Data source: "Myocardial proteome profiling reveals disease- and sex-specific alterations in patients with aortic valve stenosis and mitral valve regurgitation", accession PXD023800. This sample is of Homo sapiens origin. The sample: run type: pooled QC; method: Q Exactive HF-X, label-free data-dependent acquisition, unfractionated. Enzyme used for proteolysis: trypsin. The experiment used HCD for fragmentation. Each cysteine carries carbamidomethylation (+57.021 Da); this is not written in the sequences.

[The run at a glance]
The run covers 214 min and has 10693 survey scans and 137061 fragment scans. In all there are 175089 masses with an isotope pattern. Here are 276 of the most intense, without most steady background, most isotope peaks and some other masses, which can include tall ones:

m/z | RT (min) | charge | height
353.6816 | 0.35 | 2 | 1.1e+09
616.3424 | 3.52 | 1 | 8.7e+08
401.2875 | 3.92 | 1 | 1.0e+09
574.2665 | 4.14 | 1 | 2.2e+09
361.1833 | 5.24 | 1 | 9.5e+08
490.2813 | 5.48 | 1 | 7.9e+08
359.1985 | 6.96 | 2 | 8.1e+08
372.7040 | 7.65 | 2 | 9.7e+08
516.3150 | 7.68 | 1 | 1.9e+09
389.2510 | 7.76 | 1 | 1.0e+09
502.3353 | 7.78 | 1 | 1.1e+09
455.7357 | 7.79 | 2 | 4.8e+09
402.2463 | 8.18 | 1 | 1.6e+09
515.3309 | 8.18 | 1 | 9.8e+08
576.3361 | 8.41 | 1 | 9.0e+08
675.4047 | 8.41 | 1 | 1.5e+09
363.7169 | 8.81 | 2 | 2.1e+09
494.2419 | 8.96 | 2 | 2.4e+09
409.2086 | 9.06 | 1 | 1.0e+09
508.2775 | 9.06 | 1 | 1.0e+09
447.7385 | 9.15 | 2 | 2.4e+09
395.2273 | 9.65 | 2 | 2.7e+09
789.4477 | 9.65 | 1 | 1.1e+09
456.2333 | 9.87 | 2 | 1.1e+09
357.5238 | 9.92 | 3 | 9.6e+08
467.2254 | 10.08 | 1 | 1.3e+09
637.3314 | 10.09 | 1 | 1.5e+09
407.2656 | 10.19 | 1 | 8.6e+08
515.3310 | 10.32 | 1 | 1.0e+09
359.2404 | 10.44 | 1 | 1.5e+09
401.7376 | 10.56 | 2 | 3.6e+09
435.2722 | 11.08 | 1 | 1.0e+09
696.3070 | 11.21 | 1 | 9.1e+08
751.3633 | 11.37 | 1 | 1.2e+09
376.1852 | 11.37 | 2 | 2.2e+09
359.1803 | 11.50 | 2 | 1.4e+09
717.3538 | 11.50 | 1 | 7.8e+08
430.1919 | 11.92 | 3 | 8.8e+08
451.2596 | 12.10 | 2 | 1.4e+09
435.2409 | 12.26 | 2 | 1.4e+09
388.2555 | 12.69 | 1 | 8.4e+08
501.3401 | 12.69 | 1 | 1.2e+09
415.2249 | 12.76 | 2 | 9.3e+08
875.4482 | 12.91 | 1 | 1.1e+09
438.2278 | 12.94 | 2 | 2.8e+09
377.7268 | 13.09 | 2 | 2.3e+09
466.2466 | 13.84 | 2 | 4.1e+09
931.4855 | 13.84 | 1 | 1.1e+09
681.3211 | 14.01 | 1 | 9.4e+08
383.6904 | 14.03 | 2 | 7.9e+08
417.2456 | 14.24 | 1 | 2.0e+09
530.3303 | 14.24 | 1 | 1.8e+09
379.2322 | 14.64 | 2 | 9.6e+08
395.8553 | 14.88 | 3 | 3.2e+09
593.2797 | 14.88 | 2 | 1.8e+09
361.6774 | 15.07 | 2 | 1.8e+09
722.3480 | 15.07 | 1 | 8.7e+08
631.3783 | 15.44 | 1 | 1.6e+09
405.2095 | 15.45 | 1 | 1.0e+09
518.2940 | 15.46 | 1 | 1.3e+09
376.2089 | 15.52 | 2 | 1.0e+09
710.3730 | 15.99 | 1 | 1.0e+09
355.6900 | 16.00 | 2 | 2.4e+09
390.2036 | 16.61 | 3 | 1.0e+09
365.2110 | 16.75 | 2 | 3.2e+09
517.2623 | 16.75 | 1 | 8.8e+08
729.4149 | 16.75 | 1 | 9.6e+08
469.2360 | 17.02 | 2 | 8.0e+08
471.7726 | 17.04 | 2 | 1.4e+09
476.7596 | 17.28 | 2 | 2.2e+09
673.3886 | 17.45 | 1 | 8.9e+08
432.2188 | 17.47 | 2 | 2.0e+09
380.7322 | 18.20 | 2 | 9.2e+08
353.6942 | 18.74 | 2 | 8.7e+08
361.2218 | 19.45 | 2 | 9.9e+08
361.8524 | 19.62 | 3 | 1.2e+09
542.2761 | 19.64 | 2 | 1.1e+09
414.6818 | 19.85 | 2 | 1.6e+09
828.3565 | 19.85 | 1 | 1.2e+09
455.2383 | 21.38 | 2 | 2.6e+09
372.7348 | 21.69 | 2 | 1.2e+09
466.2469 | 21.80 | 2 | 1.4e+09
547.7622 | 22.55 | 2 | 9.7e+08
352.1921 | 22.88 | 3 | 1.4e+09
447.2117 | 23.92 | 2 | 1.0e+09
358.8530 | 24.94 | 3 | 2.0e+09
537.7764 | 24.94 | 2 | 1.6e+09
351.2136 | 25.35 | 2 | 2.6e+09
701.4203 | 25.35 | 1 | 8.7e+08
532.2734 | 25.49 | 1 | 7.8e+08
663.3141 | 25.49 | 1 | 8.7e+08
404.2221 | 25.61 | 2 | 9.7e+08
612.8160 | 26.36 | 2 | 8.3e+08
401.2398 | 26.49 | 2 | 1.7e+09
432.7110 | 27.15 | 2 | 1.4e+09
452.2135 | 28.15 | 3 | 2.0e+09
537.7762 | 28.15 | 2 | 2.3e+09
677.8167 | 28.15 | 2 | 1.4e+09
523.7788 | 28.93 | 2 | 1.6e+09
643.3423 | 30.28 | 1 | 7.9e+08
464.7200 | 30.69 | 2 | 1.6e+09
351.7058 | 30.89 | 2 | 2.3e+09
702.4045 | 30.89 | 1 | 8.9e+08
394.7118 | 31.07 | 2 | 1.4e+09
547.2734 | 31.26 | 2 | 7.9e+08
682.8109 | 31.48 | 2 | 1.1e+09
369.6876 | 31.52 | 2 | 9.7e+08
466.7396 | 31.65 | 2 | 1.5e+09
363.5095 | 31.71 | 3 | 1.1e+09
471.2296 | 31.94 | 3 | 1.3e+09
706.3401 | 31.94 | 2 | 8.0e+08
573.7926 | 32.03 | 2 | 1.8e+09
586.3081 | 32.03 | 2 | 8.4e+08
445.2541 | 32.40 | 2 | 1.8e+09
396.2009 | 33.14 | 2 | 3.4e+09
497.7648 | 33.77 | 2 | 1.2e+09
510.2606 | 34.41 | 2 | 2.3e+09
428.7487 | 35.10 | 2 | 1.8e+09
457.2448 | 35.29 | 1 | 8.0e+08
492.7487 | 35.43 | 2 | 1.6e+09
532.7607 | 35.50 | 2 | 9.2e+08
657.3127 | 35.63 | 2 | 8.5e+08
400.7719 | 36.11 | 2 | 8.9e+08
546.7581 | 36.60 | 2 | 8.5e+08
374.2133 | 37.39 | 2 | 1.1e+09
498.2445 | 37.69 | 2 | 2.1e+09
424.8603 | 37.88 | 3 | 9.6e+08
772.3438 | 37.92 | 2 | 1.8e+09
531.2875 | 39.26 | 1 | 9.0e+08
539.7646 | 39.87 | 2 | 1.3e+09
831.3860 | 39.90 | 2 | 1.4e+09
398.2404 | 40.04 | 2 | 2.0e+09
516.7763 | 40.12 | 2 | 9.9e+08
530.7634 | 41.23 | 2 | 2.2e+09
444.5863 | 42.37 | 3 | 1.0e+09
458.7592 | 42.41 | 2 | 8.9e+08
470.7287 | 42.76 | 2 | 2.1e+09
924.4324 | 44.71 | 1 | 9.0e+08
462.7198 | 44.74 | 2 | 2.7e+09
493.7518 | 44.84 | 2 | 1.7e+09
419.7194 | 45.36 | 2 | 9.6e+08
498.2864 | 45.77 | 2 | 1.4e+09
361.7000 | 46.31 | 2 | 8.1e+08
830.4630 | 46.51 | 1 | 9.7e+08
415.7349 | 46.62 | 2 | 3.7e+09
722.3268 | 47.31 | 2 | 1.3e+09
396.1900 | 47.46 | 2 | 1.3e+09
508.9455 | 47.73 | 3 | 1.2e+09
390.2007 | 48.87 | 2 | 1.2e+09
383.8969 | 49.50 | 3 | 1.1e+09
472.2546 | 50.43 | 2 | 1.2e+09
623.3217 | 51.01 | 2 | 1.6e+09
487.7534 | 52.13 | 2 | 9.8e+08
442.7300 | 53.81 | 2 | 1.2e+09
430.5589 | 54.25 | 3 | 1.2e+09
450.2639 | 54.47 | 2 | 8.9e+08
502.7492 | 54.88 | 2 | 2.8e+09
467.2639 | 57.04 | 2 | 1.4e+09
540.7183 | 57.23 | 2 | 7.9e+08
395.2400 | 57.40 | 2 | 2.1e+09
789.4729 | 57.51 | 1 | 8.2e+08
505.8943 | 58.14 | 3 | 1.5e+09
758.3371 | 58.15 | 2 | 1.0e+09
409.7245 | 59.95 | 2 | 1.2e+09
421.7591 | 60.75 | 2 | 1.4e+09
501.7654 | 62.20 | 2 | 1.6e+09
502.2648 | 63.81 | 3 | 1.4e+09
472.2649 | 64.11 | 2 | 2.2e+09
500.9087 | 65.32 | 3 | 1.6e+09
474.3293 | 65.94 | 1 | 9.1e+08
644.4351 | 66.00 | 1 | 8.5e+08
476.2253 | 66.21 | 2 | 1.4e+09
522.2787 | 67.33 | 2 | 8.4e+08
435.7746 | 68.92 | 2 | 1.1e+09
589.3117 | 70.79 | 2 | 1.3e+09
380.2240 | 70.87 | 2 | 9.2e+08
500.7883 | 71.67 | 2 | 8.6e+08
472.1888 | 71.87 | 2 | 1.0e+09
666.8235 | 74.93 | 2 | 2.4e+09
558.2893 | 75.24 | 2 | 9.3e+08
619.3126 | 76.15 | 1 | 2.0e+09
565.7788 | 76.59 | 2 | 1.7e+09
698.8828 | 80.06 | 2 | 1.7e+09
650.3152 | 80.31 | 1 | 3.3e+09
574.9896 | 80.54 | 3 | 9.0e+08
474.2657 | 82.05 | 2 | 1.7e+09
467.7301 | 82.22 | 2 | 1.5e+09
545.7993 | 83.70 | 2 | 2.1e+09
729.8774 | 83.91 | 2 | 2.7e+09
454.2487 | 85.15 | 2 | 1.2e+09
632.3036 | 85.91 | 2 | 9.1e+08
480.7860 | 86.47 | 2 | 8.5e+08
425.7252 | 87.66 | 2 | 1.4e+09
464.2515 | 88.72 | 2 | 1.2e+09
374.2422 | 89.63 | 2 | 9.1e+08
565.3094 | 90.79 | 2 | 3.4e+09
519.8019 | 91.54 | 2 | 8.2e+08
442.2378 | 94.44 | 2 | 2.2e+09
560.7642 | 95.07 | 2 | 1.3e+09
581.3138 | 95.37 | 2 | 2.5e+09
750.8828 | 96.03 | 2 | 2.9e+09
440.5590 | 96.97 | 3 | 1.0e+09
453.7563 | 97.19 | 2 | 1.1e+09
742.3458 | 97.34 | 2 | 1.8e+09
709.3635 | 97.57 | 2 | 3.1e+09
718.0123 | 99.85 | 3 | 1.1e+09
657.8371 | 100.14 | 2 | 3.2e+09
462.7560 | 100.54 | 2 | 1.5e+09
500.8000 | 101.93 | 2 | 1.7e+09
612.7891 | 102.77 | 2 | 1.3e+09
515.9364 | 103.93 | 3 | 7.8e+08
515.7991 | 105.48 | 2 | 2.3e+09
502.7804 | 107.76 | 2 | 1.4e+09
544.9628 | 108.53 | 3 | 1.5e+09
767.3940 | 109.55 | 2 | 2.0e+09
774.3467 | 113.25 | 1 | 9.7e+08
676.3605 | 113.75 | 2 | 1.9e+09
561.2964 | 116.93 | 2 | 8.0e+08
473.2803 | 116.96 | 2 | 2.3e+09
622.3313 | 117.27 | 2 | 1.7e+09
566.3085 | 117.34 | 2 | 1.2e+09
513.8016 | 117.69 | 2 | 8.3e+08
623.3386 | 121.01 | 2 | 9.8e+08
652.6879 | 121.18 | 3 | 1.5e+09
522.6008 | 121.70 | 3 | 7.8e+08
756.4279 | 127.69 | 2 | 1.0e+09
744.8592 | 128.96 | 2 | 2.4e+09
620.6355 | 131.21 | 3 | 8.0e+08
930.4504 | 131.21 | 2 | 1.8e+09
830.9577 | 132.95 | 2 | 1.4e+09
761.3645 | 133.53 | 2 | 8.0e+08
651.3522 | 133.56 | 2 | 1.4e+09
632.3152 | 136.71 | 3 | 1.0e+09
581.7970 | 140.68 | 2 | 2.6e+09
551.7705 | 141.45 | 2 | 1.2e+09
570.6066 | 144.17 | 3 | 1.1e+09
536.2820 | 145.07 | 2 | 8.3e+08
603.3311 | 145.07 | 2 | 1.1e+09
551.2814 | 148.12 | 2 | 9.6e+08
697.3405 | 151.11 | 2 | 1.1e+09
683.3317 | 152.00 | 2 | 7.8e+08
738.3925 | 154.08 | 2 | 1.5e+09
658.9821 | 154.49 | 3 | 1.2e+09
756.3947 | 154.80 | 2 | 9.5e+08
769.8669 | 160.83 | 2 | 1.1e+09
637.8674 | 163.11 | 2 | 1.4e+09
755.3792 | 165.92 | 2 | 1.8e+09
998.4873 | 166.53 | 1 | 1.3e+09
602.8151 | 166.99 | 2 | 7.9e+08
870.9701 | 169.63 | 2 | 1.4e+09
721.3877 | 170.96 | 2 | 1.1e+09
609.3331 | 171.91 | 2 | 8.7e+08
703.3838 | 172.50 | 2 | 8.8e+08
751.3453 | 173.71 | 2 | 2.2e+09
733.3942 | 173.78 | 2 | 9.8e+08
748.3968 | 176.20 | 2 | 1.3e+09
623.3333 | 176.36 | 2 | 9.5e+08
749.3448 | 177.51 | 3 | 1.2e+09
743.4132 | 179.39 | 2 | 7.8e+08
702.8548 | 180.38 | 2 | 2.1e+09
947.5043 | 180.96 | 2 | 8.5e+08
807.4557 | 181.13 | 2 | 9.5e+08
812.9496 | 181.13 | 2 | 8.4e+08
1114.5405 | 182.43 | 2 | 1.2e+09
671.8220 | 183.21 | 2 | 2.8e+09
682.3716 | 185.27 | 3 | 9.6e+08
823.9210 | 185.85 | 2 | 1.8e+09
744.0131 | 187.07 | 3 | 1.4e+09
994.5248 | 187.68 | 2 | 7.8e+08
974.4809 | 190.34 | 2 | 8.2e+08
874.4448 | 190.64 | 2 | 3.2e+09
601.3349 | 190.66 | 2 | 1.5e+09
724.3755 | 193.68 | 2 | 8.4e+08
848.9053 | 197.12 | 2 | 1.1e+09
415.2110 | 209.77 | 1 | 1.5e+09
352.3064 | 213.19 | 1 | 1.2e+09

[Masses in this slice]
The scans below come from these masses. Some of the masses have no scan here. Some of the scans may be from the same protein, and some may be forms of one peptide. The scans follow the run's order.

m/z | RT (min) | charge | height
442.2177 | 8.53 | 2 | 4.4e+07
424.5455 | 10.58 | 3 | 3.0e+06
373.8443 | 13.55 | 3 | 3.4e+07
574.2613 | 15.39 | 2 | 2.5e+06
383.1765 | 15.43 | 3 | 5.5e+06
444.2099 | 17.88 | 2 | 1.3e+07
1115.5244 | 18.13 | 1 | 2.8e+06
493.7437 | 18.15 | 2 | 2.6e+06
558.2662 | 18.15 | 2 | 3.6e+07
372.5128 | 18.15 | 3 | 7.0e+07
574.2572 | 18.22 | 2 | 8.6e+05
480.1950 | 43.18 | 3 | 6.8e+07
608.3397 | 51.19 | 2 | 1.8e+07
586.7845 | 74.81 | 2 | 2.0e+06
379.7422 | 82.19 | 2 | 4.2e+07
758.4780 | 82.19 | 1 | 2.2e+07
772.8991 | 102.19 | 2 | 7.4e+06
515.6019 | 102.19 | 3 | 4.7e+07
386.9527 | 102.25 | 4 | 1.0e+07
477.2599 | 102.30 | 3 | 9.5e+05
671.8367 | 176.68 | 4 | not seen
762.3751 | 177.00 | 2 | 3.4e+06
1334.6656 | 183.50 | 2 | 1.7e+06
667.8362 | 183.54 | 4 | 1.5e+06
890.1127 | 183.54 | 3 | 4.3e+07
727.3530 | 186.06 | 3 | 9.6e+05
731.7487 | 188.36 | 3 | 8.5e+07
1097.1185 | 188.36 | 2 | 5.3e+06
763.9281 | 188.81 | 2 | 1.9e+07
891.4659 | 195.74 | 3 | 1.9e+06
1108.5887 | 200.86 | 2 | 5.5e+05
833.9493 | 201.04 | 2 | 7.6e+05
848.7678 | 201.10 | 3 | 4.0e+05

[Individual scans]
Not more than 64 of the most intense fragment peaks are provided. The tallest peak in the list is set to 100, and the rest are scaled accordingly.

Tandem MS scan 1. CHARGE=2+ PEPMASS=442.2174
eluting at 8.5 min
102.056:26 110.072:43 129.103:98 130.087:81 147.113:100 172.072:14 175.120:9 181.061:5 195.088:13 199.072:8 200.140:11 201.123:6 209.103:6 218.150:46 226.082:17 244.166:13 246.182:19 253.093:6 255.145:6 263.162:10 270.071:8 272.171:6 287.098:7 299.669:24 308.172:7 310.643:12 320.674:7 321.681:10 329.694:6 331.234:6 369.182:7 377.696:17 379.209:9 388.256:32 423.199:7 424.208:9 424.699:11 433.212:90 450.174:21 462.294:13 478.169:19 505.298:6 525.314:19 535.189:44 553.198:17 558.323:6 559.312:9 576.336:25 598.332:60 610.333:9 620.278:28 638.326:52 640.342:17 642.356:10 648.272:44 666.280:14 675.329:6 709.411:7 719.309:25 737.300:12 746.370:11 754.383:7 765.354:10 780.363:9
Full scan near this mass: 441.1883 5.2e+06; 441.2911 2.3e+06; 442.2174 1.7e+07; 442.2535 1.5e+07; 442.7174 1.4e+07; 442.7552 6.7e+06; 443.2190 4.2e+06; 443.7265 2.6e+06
Explained peaks:
147.113  y1
218.150  y2
331.234  y3
388.256  y4
525.314  y5
263.162  y5^2
640.342  y6
320.674  y6^2
754.383  y7
377.696  y7^2
553.198  b5
666.280  b6
129.103  y1-18
130.087  y1-17
200.140  y2-18
201.123  y2-17
369.182  y7-17^2
226.082  b2-18
478.169  b4-18
535.189  b5-18
648.272  b6-18
719.309  b7-18
102.056  a1
433.212  parent-18^2
195.088  internal-HG
253.093  internal-DH
308.172  internal-HGI
379.209  internal-HGIA
423.199  internal-DHGI
110.072  immonium H
Ranking:
1. ENDHGIAK, 99%
From: Titin (TTN, Q8WZ42)

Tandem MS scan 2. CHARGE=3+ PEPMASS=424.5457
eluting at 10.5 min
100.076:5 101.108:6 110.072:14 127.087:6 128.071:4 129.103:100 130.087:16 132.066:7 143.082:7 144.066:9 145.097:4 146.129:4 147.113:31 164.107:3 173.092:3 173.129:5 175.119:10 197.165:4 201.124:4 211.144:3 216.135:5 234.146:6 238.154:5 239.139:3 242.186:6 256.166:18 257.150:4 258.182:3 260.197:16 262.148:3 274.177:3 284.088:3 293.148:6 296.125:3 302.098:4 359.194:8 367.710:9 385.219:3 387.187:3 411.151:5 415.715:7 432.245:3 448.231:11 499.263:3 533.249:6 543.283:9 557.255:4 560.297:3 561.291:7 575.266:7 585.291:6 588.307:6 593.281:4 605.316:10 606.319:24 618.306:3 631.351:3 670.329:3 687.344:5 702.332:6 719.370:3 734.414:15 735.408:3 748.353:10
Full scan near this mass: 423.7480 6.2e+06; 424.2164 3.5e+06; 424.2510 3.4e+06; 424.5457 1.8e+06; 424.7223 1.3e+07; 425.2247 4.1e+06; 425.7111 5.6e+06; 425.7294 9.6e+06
Explained peaks:
175.119  y1
262.148  y2
448.231  y3
585.291  y4
293.148  y4^2
387.187  y6^2
385.219  b3
499.263  b4
687.344  b6
110.072  immonium H
Ranking:
1. REVNSTHWSR, 90%
From: Titin (TTN, Q8WZ42)

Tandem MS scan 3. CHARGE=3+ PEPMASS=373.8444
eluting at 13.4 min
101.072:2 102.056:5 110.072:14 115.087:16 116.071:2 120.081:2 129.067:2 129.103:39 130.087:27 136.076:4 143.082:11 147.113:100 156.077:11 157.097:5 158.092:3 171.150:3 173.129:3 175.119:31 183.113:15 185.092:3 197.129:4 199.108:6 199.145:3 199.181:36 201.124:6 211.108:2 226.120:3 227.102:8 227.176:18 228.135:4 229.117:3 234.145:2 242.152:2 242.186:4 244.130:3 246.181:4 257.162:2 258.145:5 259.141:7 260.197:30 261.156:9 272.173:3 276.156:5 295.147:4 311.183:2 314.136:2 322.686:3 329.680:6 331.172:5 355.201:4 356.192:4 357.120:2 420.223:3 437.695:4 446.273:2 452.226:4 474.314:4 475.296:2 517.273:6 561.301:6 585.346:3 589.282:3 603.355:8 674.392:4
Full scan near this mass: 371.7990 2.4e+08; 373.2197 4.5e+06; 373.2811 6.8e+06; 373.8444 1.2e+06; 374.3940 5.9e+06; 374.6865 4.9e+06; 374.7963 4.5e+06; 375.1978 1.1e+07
Explained peaks:
175.119  y1
452.226  y3
589.282  y4
295.147  y4^2
229.117  b2
158.092  y1-17
437.695  y7-17^2
211.108  b2-18
102.056  a1
201.124  a2
110.072  immonium H
Ranking:
1. EVNSTHW[Trp->Kynurenin]SR, 35%
2. EVDDEQKEK, 5%
From: Titin (TTN, Q8WZ42), if the peptide is right

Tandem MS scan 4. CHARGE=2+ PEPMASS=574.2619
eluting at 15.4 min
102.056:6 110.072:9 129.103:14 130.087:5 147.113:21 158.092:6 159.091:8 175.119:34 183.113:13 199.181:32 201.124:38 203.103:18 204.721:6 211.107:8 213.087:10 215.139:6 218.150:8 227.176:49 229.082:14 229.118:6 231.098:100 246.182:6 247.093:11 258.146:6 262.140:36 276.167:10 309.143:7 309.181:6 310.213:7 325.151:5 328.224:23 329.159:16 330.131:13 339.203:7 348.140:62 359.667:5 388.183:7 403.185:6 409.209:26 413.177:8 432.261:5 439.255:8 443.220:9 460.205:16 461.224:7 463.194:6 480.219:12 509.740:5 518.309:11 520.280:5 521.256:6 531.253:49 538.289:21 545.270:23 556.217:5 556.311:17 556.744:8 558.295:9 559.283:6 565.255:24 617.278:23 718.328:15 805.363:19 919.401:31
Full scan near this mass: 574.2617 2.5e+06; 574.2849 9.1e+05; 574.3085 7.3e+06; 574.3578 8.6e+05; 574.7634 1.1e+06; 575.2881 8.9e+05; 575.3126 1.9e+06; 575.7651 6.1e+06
Explained peaks:
175.119  y1
480.219  y3
617.278  y4
309.143  y4^2
718.328  y5
359.667  y5^2
805.363  y6
403.185  y6^2
919.401  y7
460.205  y7^2
509.740  y8^2
229.118  b2
158.092  y1-17
463.194  y3-17
211.107  b2-18
325.151  b3-18
102.056  a1
201.124  a2
565.255  parent-18^2
110.072  immonium H
159.091  immonium W
Ranking:
1. EVNSTHW[Dioxidation]SR, 90%
From: Titin (TTN, Q8WZ42)

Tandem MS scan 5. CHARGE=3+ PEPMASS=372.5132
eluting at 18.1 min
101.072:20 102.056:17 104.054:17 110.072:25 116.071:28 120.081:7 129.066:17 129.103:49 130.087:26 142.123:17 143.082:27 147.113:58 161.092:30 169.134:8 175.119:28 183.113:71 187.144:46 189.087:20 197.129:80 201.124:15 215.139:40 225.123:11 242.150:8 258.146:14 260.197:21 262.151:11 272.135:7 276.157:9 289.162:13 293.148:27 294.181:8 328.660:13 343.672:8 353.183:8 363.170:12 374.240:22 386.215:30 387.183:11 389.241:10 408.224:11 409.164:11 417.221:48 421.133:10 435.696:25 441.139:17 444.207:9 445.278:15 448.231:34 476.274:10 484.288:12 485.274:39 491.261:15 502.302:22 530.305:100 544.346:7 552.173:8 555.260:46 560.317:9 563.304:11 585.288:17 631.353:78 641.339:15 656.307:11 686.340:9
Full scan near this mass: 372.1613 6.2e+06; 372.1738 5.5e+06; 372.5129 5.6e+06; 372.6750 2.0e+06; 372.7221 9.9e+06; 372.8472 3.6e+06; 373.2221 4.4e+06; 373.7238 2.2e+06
Compared with scan 4, this peptide measures about 31.99 Da lighter. Shared peaks include scan 4's y1. Moved by the same mass, divided by the ion's charge: scan 4's y3 to 448.231, y4 to 585.288, y4^2 to 293.148, y5 to 686.340, y5^2 to 343.672.
Explained peaks:
175.119  y1
262.151  y2
448.231  y3
585.288  y4
293.148  y4^2
686.340  y5
343.672  y5^2
387.183  y6^2
444.207  y7^2
435.696  y7-17^2
102.056  a1
201.124  a2
110.072  immonium H
Ranking:
1. EVNSTHWSR, 99%
From: Titin (TTN, Q8WZ42)

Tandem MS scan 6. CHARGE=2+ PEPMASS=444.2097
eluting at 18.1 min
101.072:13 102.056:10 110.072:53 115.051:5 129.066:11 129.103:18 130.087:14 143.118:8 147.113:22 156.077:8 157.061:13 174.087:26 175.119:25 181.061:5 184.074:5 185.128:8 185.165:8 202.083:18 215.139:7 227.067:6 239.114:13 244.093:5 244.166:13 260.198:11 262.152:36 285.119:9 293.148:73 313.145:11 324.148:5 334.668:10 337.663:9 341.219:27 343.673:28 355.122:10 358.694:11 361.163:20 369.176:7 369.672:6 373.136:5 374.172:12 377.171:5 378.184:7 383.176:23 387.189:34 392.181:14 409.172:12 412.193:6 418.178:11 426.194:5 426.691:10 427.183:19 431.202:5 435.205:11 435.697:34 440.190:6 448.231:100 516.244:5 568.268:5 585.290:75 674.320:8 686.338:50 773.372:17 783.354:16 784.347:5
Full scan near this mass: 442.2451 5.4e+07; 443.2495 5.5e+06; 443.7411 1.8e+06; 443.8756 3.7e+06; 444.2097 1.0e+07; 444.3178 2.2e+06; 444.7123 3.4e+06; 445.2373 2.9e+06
Relative to scan 5, this peptide measures about 228.11 Da lighter. Shared peaks include that scan's y1, y2, y3, y4, y4^2, y5, y5^2 and y6^2.
Explained peaks:
175.119  y1
262.152  y2
448.231  y3
585.290  y4
293.148  y4^2
686.338  y5
343.673  y5^2
773.372  y6
387.189  y6^2
202.083  b2
440.190  b4
431.202  y3-17
568.268  y4-17
334.668  y5-18^2
378.184  y6-18^2
184.074  b2-18
285.119  b3-18
174.087  a2
412.193  a4
435.205  parent-18^2
435.697  parent-17^2
239.114  internal-TH
324.148  internal-HW
110.072  immonium H
Ranking:
1. NSTHWSR, 99%
From: Titin (TTN, Q8WZ42)

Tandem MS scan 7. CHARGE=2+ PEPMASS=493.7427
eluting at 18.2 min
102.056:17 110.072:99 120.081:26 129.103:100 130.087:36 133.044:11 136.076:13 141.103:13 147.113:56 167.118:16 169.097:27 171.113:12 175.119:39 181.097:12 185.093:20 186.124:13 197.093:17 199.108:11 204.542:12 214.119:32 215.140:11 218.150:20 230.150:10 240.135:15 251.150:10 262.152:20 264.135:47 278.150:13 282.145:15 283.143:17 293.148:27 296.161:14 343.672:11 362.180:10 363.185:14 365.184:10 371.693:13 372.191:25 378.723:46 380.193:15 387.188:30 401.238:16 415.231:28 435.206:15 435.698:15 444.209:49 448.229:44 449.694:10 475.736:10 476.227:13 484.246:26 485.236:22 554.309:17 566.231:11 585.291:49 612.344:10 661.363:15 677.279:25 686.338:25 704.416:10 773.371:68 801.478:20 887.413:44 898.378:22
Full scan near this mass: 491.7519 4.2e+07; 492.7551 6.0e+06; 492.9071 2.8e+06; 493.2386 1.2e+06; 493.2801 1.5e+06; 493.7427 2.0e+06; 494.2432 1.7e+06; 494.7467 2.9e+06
Relative to scan 6, the neutral mass is about 99.07 Da heavier. Recurring here: scan 6's y2, y3, y4, y4^2, y5, y5^2, y6 and y6^2.
Explained peaks:
175.119  y1
262.152  y2
448.229  y3
585.291  y4
293.148  y4^2
686.338  y5
343.672  y5^2
773.371  y6
387.188  y6^2
887.413  y7
444.209  y7^2
214.119  b2
435.206  y7-18^2
435.698  y7-17^2
197.093  b2-17
283.143  b3-18
186.124  a2
485.236  parent-17^2
110.072  immonium H
Ranking:
1. VNSTHWSR, 99%
From: Titin (TTN, Q8WZ42)

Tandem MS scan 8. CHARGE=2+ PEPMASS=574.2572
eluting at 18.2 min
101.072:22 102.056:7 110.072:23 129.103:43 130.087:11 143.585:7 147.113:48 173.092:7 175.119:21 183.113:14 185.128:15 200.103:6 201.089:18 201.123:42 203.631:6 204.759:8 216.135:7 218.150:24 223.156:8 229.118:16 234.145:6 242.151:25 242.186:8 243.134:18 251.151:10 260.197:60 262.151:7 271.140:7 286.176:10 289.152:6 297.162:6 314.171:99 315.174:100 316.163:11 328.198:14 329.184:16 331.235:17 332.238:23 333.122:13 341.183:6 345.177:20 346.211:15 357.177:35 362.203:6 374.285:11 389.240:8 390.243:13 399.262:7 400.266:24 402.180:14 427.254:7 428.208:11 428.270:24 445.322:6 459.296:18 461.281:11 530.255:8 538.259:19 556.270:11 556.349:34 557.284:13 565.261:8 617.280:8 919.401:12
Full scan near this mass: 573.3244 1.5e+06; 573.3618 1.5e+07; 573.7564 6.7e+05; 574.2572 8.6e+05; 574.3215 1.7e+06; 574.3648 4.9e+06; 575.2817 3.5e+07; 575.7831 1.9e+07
Explained peaks: no assignments
Ranking: none found

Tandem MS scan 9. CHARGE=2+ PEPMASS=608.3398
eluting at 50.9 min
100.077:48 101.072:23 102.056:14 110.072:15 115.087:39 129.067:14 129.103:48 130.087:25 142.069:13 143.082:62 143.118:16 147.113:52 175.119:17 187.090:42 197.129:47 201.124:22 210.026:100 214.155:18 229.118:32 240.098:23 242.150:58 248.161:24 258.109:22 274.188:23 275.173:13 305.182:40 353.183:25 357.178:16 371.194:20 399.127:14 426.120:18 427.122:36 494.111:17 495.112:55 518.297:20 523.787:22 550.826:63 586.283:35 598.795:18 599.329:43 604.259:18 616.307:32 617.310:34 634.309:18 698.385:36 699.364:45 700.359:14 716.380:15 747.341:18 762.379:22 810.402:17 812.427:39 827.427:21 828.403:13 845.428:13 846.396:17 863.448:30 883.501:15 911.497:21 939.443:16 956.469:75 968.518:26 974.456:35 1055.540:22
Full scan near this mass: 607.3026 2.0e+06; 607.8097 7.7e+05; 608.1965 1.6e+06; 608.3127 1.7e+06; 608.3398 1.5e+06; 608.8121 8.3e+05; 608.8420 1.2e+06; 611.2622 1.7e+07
Explained peaks:
147.113  y1
248.161  y2
305.182  y3
518.297  y5
550.826  y10^2
698.385  b6
812.427  b7
911.497  b8
968.518  b9
129.103  y1-18
130.087  y1-17
883.501  a8
599.329  parent-18^2
Ranking:
1. DRVVIDNVGTK, 98%
From: Titin (TTN, Q8WZ42)

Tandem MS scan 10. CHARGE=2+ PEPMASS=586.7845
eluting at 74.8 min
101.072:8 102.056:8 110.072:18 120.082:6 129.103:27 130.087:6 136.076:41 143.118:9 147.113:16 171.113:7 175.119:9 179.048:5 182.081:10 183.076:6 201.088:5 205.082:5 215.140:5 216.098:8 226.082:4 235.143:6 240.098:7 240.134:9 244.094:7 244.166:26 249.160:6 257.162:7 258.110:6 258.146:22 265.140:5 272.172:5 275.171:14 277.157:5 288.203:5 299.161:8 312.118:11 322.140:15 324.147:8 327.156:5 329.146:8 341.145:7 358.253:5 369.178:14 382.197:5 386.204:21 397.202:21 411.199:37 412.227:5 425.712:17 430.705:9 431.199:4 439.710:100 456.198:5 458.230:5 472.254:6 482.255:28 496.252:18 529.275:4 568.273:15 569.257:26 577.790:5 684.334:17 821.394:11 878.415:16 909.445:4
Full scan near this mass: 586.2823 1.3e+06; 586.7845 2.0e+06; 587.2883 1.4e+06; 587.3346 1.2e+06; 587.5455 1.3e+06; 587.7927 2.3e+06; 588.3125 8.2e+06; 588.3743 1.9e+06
Explained peaks:
182.081  y1
529.275  y9^2
472.254  b4
684.334  b6
821.394  b7
411.199  b7^2
878.415  b8
439.710  b8^2
496.252  b9^2
277.157  y2-18
430.705  b8-18^2
431.199  b8-17^2
577.790  parent-18^2
110.072  immonium H
136.076  immonium Y
Ranking:
1. DSLRPDHGLY, 90%
From: Titin (TTN, Q8WZ42)

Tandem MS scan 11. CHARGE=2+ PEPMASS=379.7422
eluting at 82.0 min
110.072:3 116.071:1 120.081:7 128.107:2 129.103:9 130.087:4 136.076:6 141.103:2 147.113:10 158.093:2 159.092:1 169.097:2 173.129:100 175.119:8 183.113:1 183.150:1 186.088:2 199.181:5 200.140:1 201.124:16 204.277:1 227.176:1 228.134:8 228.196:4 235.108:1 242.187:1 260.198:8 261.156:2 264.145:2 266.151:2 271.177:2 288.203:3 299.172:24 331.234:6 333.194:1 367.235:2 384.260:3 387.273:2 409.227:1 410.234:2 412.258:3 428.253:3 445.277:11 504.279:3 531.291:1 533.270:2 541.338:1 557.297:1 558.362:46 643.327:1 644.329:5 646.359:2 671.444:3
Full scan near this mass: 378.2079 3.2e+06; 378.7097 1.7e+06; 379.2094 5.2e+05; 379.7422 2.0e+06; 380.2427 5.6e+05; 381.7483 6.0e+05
Explained peaks:
147.113  y1
260.198  y2
331.234  y3
445.277  y4
558.362  y5
671.444  y6
201.124  b2
428.253  b4
129.103  y1-18
130.087  y1-17
242.187  y2-18
541.338  y5-17
183.113  b2-18
173.129  a2
158.093  internal-NA-28
186.088  internal-NA
199.181  internal-LL-28
200.140  internal-LN-28
227.176  internal-LL
228.134  internal-LN
299.172  internal-LNA
412.258  internal-LLNA
Ranking:
1. SLLNALK, 98%
From: Titin (TTN, Q8WZ42) (or a close relative)

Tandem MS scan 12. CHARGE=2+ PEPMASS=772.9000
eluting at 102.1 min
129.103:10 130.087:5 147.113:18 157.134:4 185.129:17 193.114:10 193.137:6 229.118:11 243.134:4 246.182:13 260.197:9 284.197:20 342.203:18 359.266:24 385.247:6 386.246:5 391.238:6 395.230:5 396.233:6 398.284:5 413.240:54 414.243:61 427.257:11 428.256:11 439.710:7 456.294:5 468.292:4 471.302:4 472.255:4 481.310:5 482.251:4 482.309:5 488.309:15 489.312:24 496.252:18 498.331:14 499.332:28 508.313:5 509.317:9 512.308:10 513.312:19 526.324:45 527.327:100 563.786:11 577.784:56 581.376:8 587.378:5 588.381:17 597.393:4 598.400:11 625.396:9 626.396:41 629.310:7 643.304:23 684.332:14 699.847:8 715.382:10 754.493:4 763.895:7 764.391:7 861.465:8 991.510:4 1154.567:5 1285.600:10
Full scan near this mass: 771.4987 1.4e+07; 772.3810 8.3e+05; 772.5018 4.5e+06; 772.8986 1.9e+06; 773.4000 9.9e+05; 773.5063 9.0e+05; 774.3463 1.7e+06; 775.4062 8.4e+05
Compared with scan 10, this peptide measures about 372.23 Da heavier. Recurring here: scan 10's b4, b6, b8^2 and b9^2. Moved by the same mass, divided by the ion's charge: scan 10's y9^2 to 715.382 (y12^2 here).
Explained peaks:
147.113  y1
260.197  y2
391.238  y3
861.465  y7
715.382  y12^2
472.255  b4
684.332  b6
439.710  b8^2
496.252  b9^2
1154.567  b10
577.784  b10^2
1285.600  b11
643.304  b11^2
699.847  b12^2
129.103  y1-18
130.087  y1-17
763.895  parent-18^2
764.391  parent-17^2
Ranking:
1. DSLRPDHGLYMIK, 99%
From: Titin (TTN, Q8WZ42)

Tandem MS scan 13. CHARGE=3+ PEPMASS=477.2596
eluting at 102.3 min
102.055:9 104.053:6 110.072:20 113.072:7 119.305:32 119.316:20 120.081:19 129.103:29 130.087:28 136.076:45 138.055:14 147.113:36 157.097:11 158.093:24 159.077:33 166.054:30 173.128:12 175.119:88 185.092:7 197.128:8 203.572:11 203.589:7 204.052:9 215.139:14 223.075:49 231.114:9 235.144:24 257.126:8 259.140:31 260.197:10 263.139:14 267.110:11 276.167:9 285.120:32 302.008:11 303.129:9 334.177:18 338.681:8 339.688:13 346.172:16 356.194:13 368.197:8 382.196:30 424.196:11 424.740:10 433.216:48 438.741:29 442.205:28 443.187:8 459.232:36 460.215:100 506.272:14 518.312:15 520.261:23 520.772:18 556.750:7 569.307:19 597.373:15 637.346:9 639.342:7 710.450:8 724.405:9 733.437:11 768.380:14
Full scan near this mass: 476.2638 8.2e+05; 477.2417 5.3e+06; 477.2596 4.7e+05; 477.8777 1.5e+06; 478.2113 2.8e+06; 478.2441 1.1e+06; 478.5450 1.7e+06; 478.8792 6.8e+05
Relative to scan 12, the neutral mass is about 115.03 Da lighter. Shared peaks include scan 12's y1 and y2. Shifted by that mass, divided by the ion's charge: scan 12's b6 to 569.307 (b5 here), b8^2 to 382.196 (b7^2 here), b9^2 to 438.741 (b8^2 here).
Explained peaks:
147.113  y1
260.197  y2
724.405  y6
569.307  b5
382.196  b7^2
438.741  b8^2
129.103  y1-18
130.087  y1-17
173.128  a2
334.177  internal-GLY
104.053  immonium M
110.072  immonium H
136.076  immonium Y
Ranking:
1. SLRPDHGLYMIK, 99%
From: Titin (TTN, Q8WZ42)

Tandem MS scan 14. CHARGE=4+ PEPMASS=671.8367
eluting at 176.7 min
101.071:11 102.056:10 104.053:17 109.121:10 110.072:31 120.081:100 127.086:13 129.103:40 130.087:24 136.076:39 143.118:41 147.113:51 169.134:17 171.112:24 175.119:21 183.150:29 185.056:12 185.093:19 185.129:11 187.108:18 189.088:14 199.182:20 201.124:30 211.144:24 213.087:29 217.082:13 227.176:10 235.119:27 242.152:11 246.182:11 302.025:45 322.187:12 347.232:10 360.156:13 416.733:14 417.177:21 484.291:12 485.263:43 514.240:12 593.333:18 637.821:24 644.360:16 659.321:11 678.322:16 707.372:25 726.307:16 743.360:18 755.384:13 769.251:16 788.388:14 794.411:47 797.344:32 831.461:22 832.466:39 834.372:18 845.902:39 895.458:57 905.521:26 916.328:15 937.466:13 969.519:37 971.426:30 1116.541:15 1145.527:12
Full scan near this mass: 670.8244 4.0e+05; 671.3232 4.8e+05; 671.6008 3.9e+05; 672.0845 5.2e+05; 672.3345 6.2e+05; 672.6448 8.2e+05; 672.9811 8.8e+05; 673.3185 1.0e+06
Explained peaks:
147.113  y1
246.182  y2
593.333  y5
707.372  y6
794.411  y7
895.458  y8
213.087  b2
360.156  b3
417.177  b4
726.307  b7
797.344  b8
788.388  b15^2
845.902  b16^2
129.103  y1-18
130.087  y1-17
831.461  y8-64
185.093  a2
102.056  immonium E
104.053  immonium M
120.081  immonium F
Ranking:
1. DPFGPPDAPDKPIVEDVTSNSM[Oxidation]LVK, 99%
From: Titin (TTN, Q8WZ42)

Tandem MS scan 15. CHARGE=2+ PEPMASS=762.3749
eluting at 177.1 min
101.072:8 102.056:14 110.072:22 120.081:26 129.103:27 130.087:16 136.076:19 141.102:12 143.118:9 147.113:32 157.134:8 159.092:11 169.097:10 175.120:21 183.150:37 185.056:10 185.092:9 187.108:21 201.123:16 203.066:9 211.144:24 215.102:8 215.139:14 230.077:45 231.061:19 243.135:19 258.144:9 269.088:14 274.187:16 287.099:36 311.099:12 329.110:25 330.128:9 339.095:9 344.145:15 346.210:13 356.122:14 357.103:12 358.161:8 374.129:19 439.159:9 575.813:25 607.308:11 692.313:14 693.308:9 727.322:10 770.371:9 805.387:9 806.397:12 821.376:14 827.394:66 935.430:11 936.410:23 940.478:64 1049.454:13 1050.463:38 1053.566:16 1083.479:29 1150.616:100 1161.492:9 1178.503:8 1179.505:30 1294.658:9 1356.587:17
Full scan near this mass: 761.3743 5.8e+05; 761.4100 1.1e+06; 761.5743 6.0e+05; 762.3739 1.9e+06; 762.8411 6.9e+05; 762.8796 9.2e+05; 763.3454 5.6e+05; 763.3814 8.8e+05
Explained peaks:
147.113  y1
607.308  y4
770.371  y5
827.394  y6
940.478  y7
1053.566  y8
1150.616  y9
575.813  y9^2
1294.658  y11
230.077  b2
287.099  b3
374.129  b4
129.103  y1-18
130.087  y1-17
258.144  y2-18
269.088  b3-18
356.122  b4-18
357.103  b4-17
183.150  internal-PI-28
185.092  internal-SP
211.144  internal-PI
215.139  internal-LE-28
243.135  internal-LE
439.159  internal-GYW[Dioxidation]
102.056  immonium E
136.076  immonium Y
159.092  immonium W
Ranking:
1. DNGSPILGYW[Dioxidation]LEK, 90%
From: Titin (TTN, Q8WZ42)

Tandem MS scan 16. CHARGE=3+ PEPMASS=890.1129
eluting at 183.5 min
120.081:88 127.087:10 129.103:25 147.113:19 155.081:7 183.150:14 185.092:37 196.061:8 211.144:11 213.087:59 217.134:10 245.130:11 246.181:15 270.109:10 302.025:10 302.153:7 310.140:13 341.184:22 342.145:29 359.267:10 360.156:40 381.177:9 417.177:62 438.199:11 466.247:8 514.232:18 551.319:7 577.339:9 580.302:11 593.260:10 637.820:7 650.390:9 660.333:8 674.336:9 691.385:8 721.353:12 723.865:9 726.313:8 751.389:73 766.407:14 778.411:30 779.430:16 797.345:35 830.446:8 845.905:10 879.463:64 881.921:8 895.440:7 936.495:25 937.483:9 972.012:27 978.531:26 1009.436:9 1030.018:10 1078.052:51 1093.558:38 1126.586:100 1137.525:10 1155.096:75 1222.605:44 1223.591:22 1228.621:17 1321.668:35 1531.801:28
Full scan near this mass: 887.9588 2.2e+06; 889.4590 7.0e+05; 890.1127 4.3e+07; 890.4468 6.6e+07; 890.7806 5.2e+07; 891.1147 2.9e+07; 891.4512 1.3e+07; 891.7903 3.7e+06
Against scan 14, this peptide measures about 16.00 Da lighter. Shared peaks include that scan's b2, b3, b4, b7, b8, b16^2, y1 and y2. Moved by the same mass: scan 14's y5 to 577.339, y6 to 691.385, y7 to 778.411, y8 to 879.463.
Explained peaks:
147.113  y1
246.181  y2
359.267  y3
577.339  y5
691.385  y6
778.411  y7
879.463  y8
978.531  y9
1093.558  y10
1222.605  y11
1321.668  y12
1531.801  y14
766.407  y14^2
830.446  y15^2
936.495  y17^2
972.012  y18^2
1078.052  y20^2
1126.586  y21^2
1155.096  y22^2
1228.621  y23^2
213.087  b2
360.156  b3
417.177  b4
514.232  b5
726.313  b7
797.345  b8
1009.436  b10
1137.525  b11
674.336  b13^2
723.865  b14^2
845.905  b16^2
895.440  b17^2
129.103  y1-18
342.145  b3-18
185.092  a2
127.087  internal-GP-28
155.081  internal-GP
183.150  internal-PI-28
211.144  internal-PI
217.134  internal-PF-28
245.130  internal-PF
302.153  internal-PFG
310.140  internal-PPD
341.184  internal-PDK
381.177  internal-PPDA
551.319  internal-PDKPI
593.260  internal-PPDAPD
650.390  internal-PDKPIV
120.081  immonium F
Ranking:
1. DPFGPPDAPDKPIVEDVTSNSMLVK, 99%
From: Titin (TTN, Q8WZ42)

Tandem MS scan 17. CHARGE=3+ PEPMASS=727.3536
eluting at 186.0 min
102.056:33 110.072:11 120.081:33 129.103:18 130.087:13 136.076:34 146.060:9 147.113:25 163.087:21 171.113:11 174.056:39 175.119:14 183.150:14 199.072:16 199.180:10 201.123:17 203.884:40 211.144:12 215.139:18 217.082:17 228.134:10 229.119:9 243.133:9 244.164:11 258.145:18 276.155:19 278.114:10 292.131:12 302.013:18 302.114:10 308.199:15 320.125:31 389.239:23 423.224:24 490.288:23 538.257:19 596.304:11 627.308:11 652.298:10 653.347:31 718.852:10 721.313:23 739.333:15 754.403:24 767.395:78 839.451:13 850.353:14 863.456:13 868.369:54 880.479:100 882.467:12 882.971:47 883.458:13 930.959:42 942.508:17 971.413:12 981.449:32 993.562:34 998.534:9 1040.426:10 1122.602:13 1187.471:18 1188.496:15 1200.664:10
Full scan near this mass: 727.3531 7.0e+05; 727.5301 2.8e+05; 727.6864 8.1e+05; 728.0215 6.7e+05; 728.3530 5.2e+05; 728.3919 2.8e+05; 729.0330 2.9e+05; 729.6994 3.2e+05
Explained peaks:
147.113  y1
276.155  y2
389.239  y3
490.288  y4
653.347  y5
767.395  y6
880.479  y7
993.562  y8
1122.602  y9
930.959  y17^2
320.125  b2
627.308  b5
971.413  b9
1187.471  b11
129.103  y1-18
130.087  y1-17
258.145  y2-18
863.456  y7-17
302.114  b2-18
1040.426  b10-18
163.087  a1
292.131  a2
183.150  internal-PL-28
199.072  internal-SE-18
201.123  internal-LD-28
211.144  internal-PL
215.139  internal-TL
217.082  internal-SE
228.134  internal-IN
229.119  internal-LD
243.133  internal-EI
278.114  internal-NY
308.199  internal-PPL
423.224  internal-PPLD
102.056  immonium E
136.076  immonium Y
Ranking:
1. W[Trp->Kynurenin]EPPLDDGGSEIINYTLEK, 90%
From: Titin (TTN, Q8WZ42)

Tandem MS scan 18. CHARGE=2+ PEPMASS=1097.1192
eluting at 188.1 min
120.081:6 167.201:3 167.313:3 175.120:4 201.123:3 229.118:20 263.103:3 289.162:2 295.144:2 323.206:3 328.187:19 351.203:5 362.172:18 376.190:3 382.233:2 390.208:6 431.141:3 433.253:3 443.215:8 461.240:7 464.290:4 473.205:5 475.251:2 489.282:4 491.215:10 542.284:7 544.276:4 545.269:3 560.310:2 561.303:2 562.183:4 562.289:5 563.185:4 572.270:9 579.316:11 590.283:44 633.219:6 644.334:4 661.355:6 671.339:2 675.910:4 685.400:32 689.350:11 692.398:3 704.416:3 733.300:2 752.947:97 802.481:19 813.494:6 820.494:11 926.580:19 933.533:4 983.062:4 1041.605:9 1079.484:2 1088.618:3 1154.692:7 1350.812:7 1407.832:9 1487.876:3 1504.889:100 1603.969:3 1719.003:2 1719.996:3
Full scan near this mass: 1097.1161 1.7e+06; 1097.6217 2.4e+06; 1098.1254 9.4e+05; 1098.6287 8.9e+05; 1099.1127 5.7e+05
Explained peaks:
175.120  y1
289.162  y2
390.208  y3
489.282  y4
685.400  y6
813.494  y7
926.580  y8
1041.605  y9
1154.692  y10
1350.812  y12
675.910  y12^2
1407.832  y13
704.416  y13^2
1504.889  y14
752.947  y14^2
1603.969  y15
802.481  y15^2
933.533  y17^2
983.062  y18^2
229.118  b2
328.187  b3
475.251  b4
590.283  b5
689.350  b6
572.270  b5-18
671.339  b6-18
201.123  a2
562.289  a5
661.355  a6
263.103  internal-FD
351.203  internal-VPGP
362.172  internal-VFD
376.190  internal-EVF
461.240  internal-VFDV
464.290  internal-PGPVL
491.215  internal-EVFD
579.316  internal-PGPVLD
120.081  immonium F
Ranking:
1. VEVFDVPGPVLDLKPVVTNR, 99%
From: Titin (TTN, Q8WZ42)

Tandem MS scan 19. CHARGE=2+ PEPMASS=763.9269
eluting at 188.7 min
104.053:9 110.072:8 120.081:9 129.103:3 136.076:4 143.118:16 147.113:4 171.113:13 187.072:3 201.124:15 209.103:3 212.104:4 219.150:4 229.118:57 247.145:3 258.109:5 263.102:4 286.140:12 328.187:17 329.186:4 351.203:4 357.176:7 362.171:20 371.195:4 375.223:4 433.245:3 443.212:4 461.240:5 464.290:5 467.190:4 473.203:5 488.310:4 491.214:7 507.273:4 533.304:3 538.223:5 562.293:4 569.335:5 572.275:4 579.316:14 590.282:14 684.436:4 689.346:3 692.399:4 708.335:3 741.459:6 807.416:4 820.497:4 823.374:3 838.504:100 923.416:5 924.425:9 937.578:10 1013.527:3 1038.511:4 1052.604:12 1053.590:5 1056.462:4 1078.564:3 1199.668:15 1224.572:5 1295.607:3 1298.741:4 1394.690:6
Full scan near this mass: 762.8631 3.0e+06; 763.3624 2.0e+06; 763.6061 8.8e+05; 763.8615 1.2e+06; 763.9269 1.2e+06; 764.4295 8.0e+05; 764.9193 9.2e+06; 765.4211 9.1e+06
Compared with scan 18, this peptide measures about 666.38 Da lighter. Shared peaks include that scan's b2, b3, b5 and b6. Moved by the same mass: that scan's y7 to 147.113 (y1 here), y9 to 375.223 (y3 here), y10 to 488.310 (y4 here), y12 to 684.436 (y6 here), y13 to 741.459 (y7 here).
Explained peaks:
147.113  y1
375.223  y3
488.310  y4
684.436  y6
741.459  y7
838.504  y8
937.578  y9
1052.604  y10
1199.668  y11
1298.741  y12
229.118  b2
328.187  b3
590.282  b5
689.346  b6
129.103  y1-18
820.497  y8-18
572.275  b5-18
201.124  a2
219.150  internal-VF-28
247.145  internal-VF
263.102  internal-FD
351.203  internal-VPGP
362.171  internal-VFD
461.240  internal-VFDV
464.290  internal-PGPVL
491.214  internal-EVFD
579.316  internal-PGPVLD
120.081  immonium F
Ranking:
1. VEVFDVPGPVLDLK, 99%
From: Titin (TTN, Q8WZ42)

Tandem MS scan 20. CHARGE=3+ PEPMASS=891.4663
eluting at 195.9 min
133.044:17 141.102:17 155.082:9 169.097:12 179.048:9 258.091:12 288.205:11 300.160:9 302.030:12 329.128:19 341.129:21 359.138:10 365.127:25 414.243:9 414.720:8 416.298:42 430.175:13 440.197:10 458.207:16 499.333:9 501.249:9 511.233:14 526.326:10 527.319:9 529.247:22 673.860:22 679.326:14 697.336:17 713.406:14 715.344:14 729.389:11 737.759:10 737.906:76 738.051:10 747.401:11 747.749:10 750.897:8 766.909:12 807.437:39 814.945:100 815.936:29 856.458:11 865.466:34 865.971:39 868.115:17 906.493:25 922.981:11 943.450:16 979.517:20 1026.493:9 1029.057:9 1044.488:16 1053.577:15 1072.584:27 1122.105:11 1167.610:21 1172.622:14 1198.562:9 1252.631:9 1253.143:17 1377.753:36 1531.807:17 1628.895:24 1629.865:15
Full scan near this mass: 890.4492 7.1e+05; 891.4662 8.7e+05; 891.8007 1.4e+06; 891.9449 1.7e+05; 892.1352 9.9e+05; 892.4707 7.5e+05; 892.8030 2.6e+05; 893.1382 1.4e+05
Explained peaks:
416.298  y3
807.437  y6
906.493  y7
1053.577  y8
1167.610  y9
1377.753  y11
737.906  y12^2
1531.807  y13
1628.895  y14
814.945  y14^2
865.466  y15^2
922.981  y16^2
979.517  y17^2
1029.057  y18^2
1072.584  y19^2
1122.105  y20^2
1172.622  y21^2
1252.631  y22^2
169.097  b2
329.128  b3
430.175  b4
529.247  b5
715.344  b7
943.450  b9
1044.488  b10
1198.562  b12
729.389  y12-17^2
856.458  y15-18^2
511.233  b5-18
697.336  b7-18
1026.493  b10-18
141.102  a2
501.249  a5
155.082  internal-PG
258.091  internal-PC
341.129  internal-PCT-18
359.138  internal-PCT
458.207  internal-PCTV
133.044  immonium C(cam)
865.971  y15^2 isotope
1253.143  y22^2 isotope
Ranking:
1. APCTVSVLDTPGPPINFVFEDIRK, 98%
From: Titin (TTN, Q8WZ42)

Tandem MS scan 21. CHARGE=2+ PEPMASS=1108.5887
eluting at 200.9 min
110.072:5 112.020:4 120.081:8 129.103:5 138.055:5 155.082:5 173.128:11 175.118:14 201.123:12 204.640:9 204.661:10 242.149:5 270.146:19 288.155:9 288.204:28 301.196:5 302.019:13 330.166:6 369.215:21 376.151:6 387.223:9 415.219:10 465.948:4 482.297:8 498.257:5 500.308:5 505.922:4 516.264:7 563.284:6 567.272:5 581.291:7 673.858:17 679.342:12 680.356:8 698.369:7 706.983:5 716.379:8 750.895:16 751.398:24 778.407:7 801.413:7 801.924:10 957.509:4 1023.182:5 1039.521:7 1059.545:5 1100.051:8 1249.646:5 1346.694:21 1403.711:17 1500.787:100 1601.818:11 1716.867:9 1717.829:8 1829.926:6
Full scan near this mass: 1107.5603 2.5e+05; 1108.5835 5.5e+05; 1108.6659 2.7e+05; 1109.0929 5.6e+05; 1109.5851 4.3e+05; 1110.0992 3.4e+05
Explained peaks:
175.118  y1
288.204  y2
679.342  y5
778.407  y6
1039.521  y8
1249.646  y10
1346.694  y11
673.858  y11^2
1403.711  y12
1500.787  y13
750.895  y13^2
1601.818  y14
801.413  y14^2
1716.867  y15
1829.926  y16
201.123  b2
288.155  b3
387.223  b4
500.308  b5
716.379  b7
270.146  b3-18
369.215  b4-18
482.297  b5-18
698.369  b7-18
173.128  a2
1100.051  parent-17^2
155.082  internal-PG
330.166  internal-LDT
415.219  internal-SVLD
120.081  immonium F
751.398  y13^2 isotope
Ranking:
1. TVSVLDTPGPPINFVFEDIR, 99%
From: Titin (TTN, Q8WZ42)

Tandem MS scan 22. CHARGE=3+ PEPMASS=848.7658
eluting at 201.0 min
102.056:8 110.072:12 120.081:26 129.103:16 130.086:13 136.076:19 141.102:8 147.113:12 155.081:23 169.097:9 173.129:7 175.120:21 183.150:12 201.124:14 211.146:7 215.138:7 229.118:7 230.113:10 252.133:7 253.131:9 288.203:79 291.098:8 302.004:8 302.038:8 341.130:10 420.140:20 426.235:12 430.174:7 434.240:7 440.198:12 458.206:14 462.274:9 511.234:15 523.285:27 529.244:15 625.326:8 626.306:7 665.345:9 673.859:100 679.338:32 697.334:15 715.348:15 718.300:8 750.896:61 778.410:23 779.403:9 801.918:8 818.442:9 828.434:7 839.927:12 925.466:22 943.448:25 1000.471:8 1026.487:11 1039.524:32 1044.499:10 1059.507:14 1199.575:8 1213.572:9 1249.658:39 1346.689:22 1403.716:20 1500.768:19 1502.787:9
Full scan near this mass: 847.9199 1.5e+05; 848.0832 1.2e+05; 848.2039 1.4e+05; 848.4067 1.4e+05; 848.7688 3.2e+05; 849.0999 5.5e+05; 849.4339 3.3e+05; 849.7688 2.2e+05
Compared with scan 20, the neutral mass is about 128.10 Da lighter. Shared peaks include that scan's b2, b4, b5, b7, b9 and b10. Shifted by that mass: scan 20's y3 to 288.203 (y2 here), y6 to 679.338 (y5 here), y8 to 925.466 (y7 here), y9 to 1039.524 (y8 here), y11 to 1249.658 (y10 here).
Explained peaks:
175.120  y1
288.203  y2
679.338  y5
778.410  y6
925.466  y7
1039.524  y8
1249.658  y10
625.326  y10^2
1346.689  y11
673.859  y11^2
1403.716  y12
1500.768  y13
750.896  y13^2
169.097  b2
430.174  b4
529.244  b5
715.348  b7
828.434  b8
943.448  b9
1044.499  b10
665.345  y11-17^2
511.234  b5-18
697.334  b7-18
1026.487  b10-18
141.102  a2
155.081  internal-PG
173.129  internal-TV-28
183.150  internal-PI-28
201.124  internal-TV
211.146  internal-PI
229.118  internal-LD
252.133  internal-PGP
458.206  internal-PCTV
462.274  internal-PGPPI
102.056  immonium E
120.081  immonium F
Ranking:
1. APCTVSVLDTPGPPINFVFEDIR, 99%
From: Titin (TTN, Q8WZ42)

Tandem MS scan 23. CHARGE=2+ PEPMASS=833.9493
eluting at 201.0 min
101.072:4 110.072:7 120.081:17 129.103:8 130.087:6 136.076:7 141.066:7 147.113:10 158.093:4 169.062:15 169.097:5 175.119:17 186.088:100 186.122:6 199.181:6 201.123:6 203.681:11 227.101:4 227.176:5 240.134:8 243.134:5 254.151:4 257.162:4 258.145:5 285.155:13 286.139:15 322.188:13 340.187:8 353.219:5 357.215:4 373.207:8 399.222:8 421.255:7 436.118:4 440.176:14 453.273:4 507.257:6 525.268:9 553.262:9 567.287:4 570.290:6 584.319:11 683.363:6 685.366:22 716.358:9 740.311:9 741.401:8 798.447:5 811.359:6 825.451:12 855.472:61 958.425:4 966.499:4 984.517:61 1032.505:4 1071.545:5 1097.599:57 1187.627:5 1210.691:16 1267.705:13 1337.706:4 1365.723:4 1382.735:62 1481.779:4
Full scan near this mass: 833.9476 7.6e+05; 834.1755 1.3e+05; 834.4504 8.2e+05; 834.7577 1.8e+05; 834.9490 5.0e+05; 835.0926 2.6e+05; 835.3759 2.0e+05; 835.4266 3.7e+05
Explained peaks:
175.119  y1
322.188  y2
421.255  y3
584.319  y4
685.366  y5
798.447  y6
855.472  y7
984.517  y8
1097.599  y9
1210.691  y10
1267.705  y11
1382.735  y12
741.401  y13^2
186.088  b2
285.155  b3
570.290  b6
683.363  b7
567.287  y4-17
966.499  y8-18
1365.723  y12-17
169.062  b2-17
440.176  b5-17
553.262  b6-17
158.093  a2
257.162  a3
199.181  internal-LL-28
227.176  internal-LL
243.134  internal-LE
286.139  internal-DGL
399.222  internal-DGLL
120.081  immonium F
136.076  immonium Y
Ranking:
1. ANVDGLLEGLTYVFR, 90%
From: Titin (TTN, Q8WZ42)

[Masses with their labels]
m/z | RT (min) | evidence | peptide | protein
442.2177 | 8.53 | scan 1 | ENDHGIAK | TTN
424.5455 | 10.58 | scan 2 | REVNSTHWSR | TTN
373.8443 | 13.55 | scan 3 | EVNSTHW[Trp->Kynurenin]SR (only a guess) | TTN, if the peptide is right
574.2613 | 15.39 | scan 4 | EVNSTHW[Dioxidation]SR | TTN
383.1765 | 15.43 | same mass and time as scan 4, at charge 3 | EVNSTHW[Dioxidation]SR | TTN
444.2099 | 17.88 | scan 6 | NSTHWSR | TTN
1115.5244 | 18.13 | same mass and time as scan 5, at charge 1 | EVNSTHWSR | TTN
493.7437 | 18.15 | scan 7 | VNSTHWSR | TTN
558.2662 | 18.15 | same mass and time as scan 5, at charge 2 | EVNSTHWSR | TTN
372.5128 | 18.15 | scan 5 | EVNSTHWSR | TTN
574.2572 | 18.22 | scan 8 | not assigned | -
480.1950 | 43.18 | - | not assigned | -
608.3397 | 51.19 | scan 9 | DRVVIDNVGTK | TTN
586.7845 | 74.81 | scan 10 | DSLRPDHGLY | TTN
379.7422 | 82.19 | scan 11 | SLLNALK | TTN (or a close relative)
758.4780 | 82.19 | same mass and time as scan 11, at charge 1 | SLLNALK | TTN (or a close relative)
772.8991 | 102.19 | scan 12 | DSLRPDHGLYMIK | TTN
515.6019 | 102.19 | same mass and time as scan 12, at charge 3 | DSLRPDHGLYMIK | TTN
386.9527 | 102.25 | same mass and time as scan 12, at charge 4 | DSLRPDHGLYMIK | TTN
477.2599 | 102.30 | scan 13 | SLRPDHGLYMIK | TTN
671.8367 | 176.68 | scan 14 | DPFGPPDAPDKPIVEDVTSNSM[Oxidation]LVK | TTN
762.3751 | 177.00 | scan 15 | DNGSPILGYW[Dioxidation]LEK | TTN
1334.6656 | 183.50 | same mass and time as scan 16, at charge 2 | DPFGPPDAPDKPIVEDVTSNSMLVK | TTN
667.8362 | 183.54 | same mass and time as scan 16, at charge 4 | DPFGPPDAPDKPIVEDVTSNSMLVK | TTN
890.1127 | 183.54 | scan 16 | DPFGPPDAPDKPIVEDVTSNSMLVK | TTN
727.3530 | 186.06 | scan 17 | W[Trp->Kynurenin]EPPLDDGGSEIINYTLEK | TTN
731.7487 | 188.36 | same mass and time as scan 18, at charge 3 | VEVFDVPGPVLDLKPVVTNR | TTN
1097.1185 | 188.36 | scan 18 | VEVFDVPGPVLDLKPVVTNR | TTN
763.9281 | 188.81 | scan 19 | VEVFDVPGPVLDLK | TTN
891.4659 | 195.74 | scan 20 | APCTVSVLDTPGPPINFVFEDIRK | TTN
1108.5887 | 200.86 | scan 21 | TVSVLDTPGPPINFVFEDIR | TTN
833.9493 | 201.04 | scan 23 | ANVDGLLEGLTYVFR | TTN
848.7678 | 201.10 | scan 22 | APCTVSVLDTPGPPINFVFEDIR | TTN

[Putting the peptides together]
- Scans 1, 2, 4, 5, 6, 7, 9, 10, 11, 12, 13, 14, 15, 16, 17, 18, 19, 20, 21, 22 and 23: 19 peptides of Titin (TTN, Q8WZ42). These scans cover residues 15697-15709, 15711-15742, 15749-15767, 15825-15849, 15855-15877, 15881-15902, 16075-16085 and 16118-16137 of its 34350 residues. 1 of the peptides could also come from a close relative. Scan 3 may belong here too.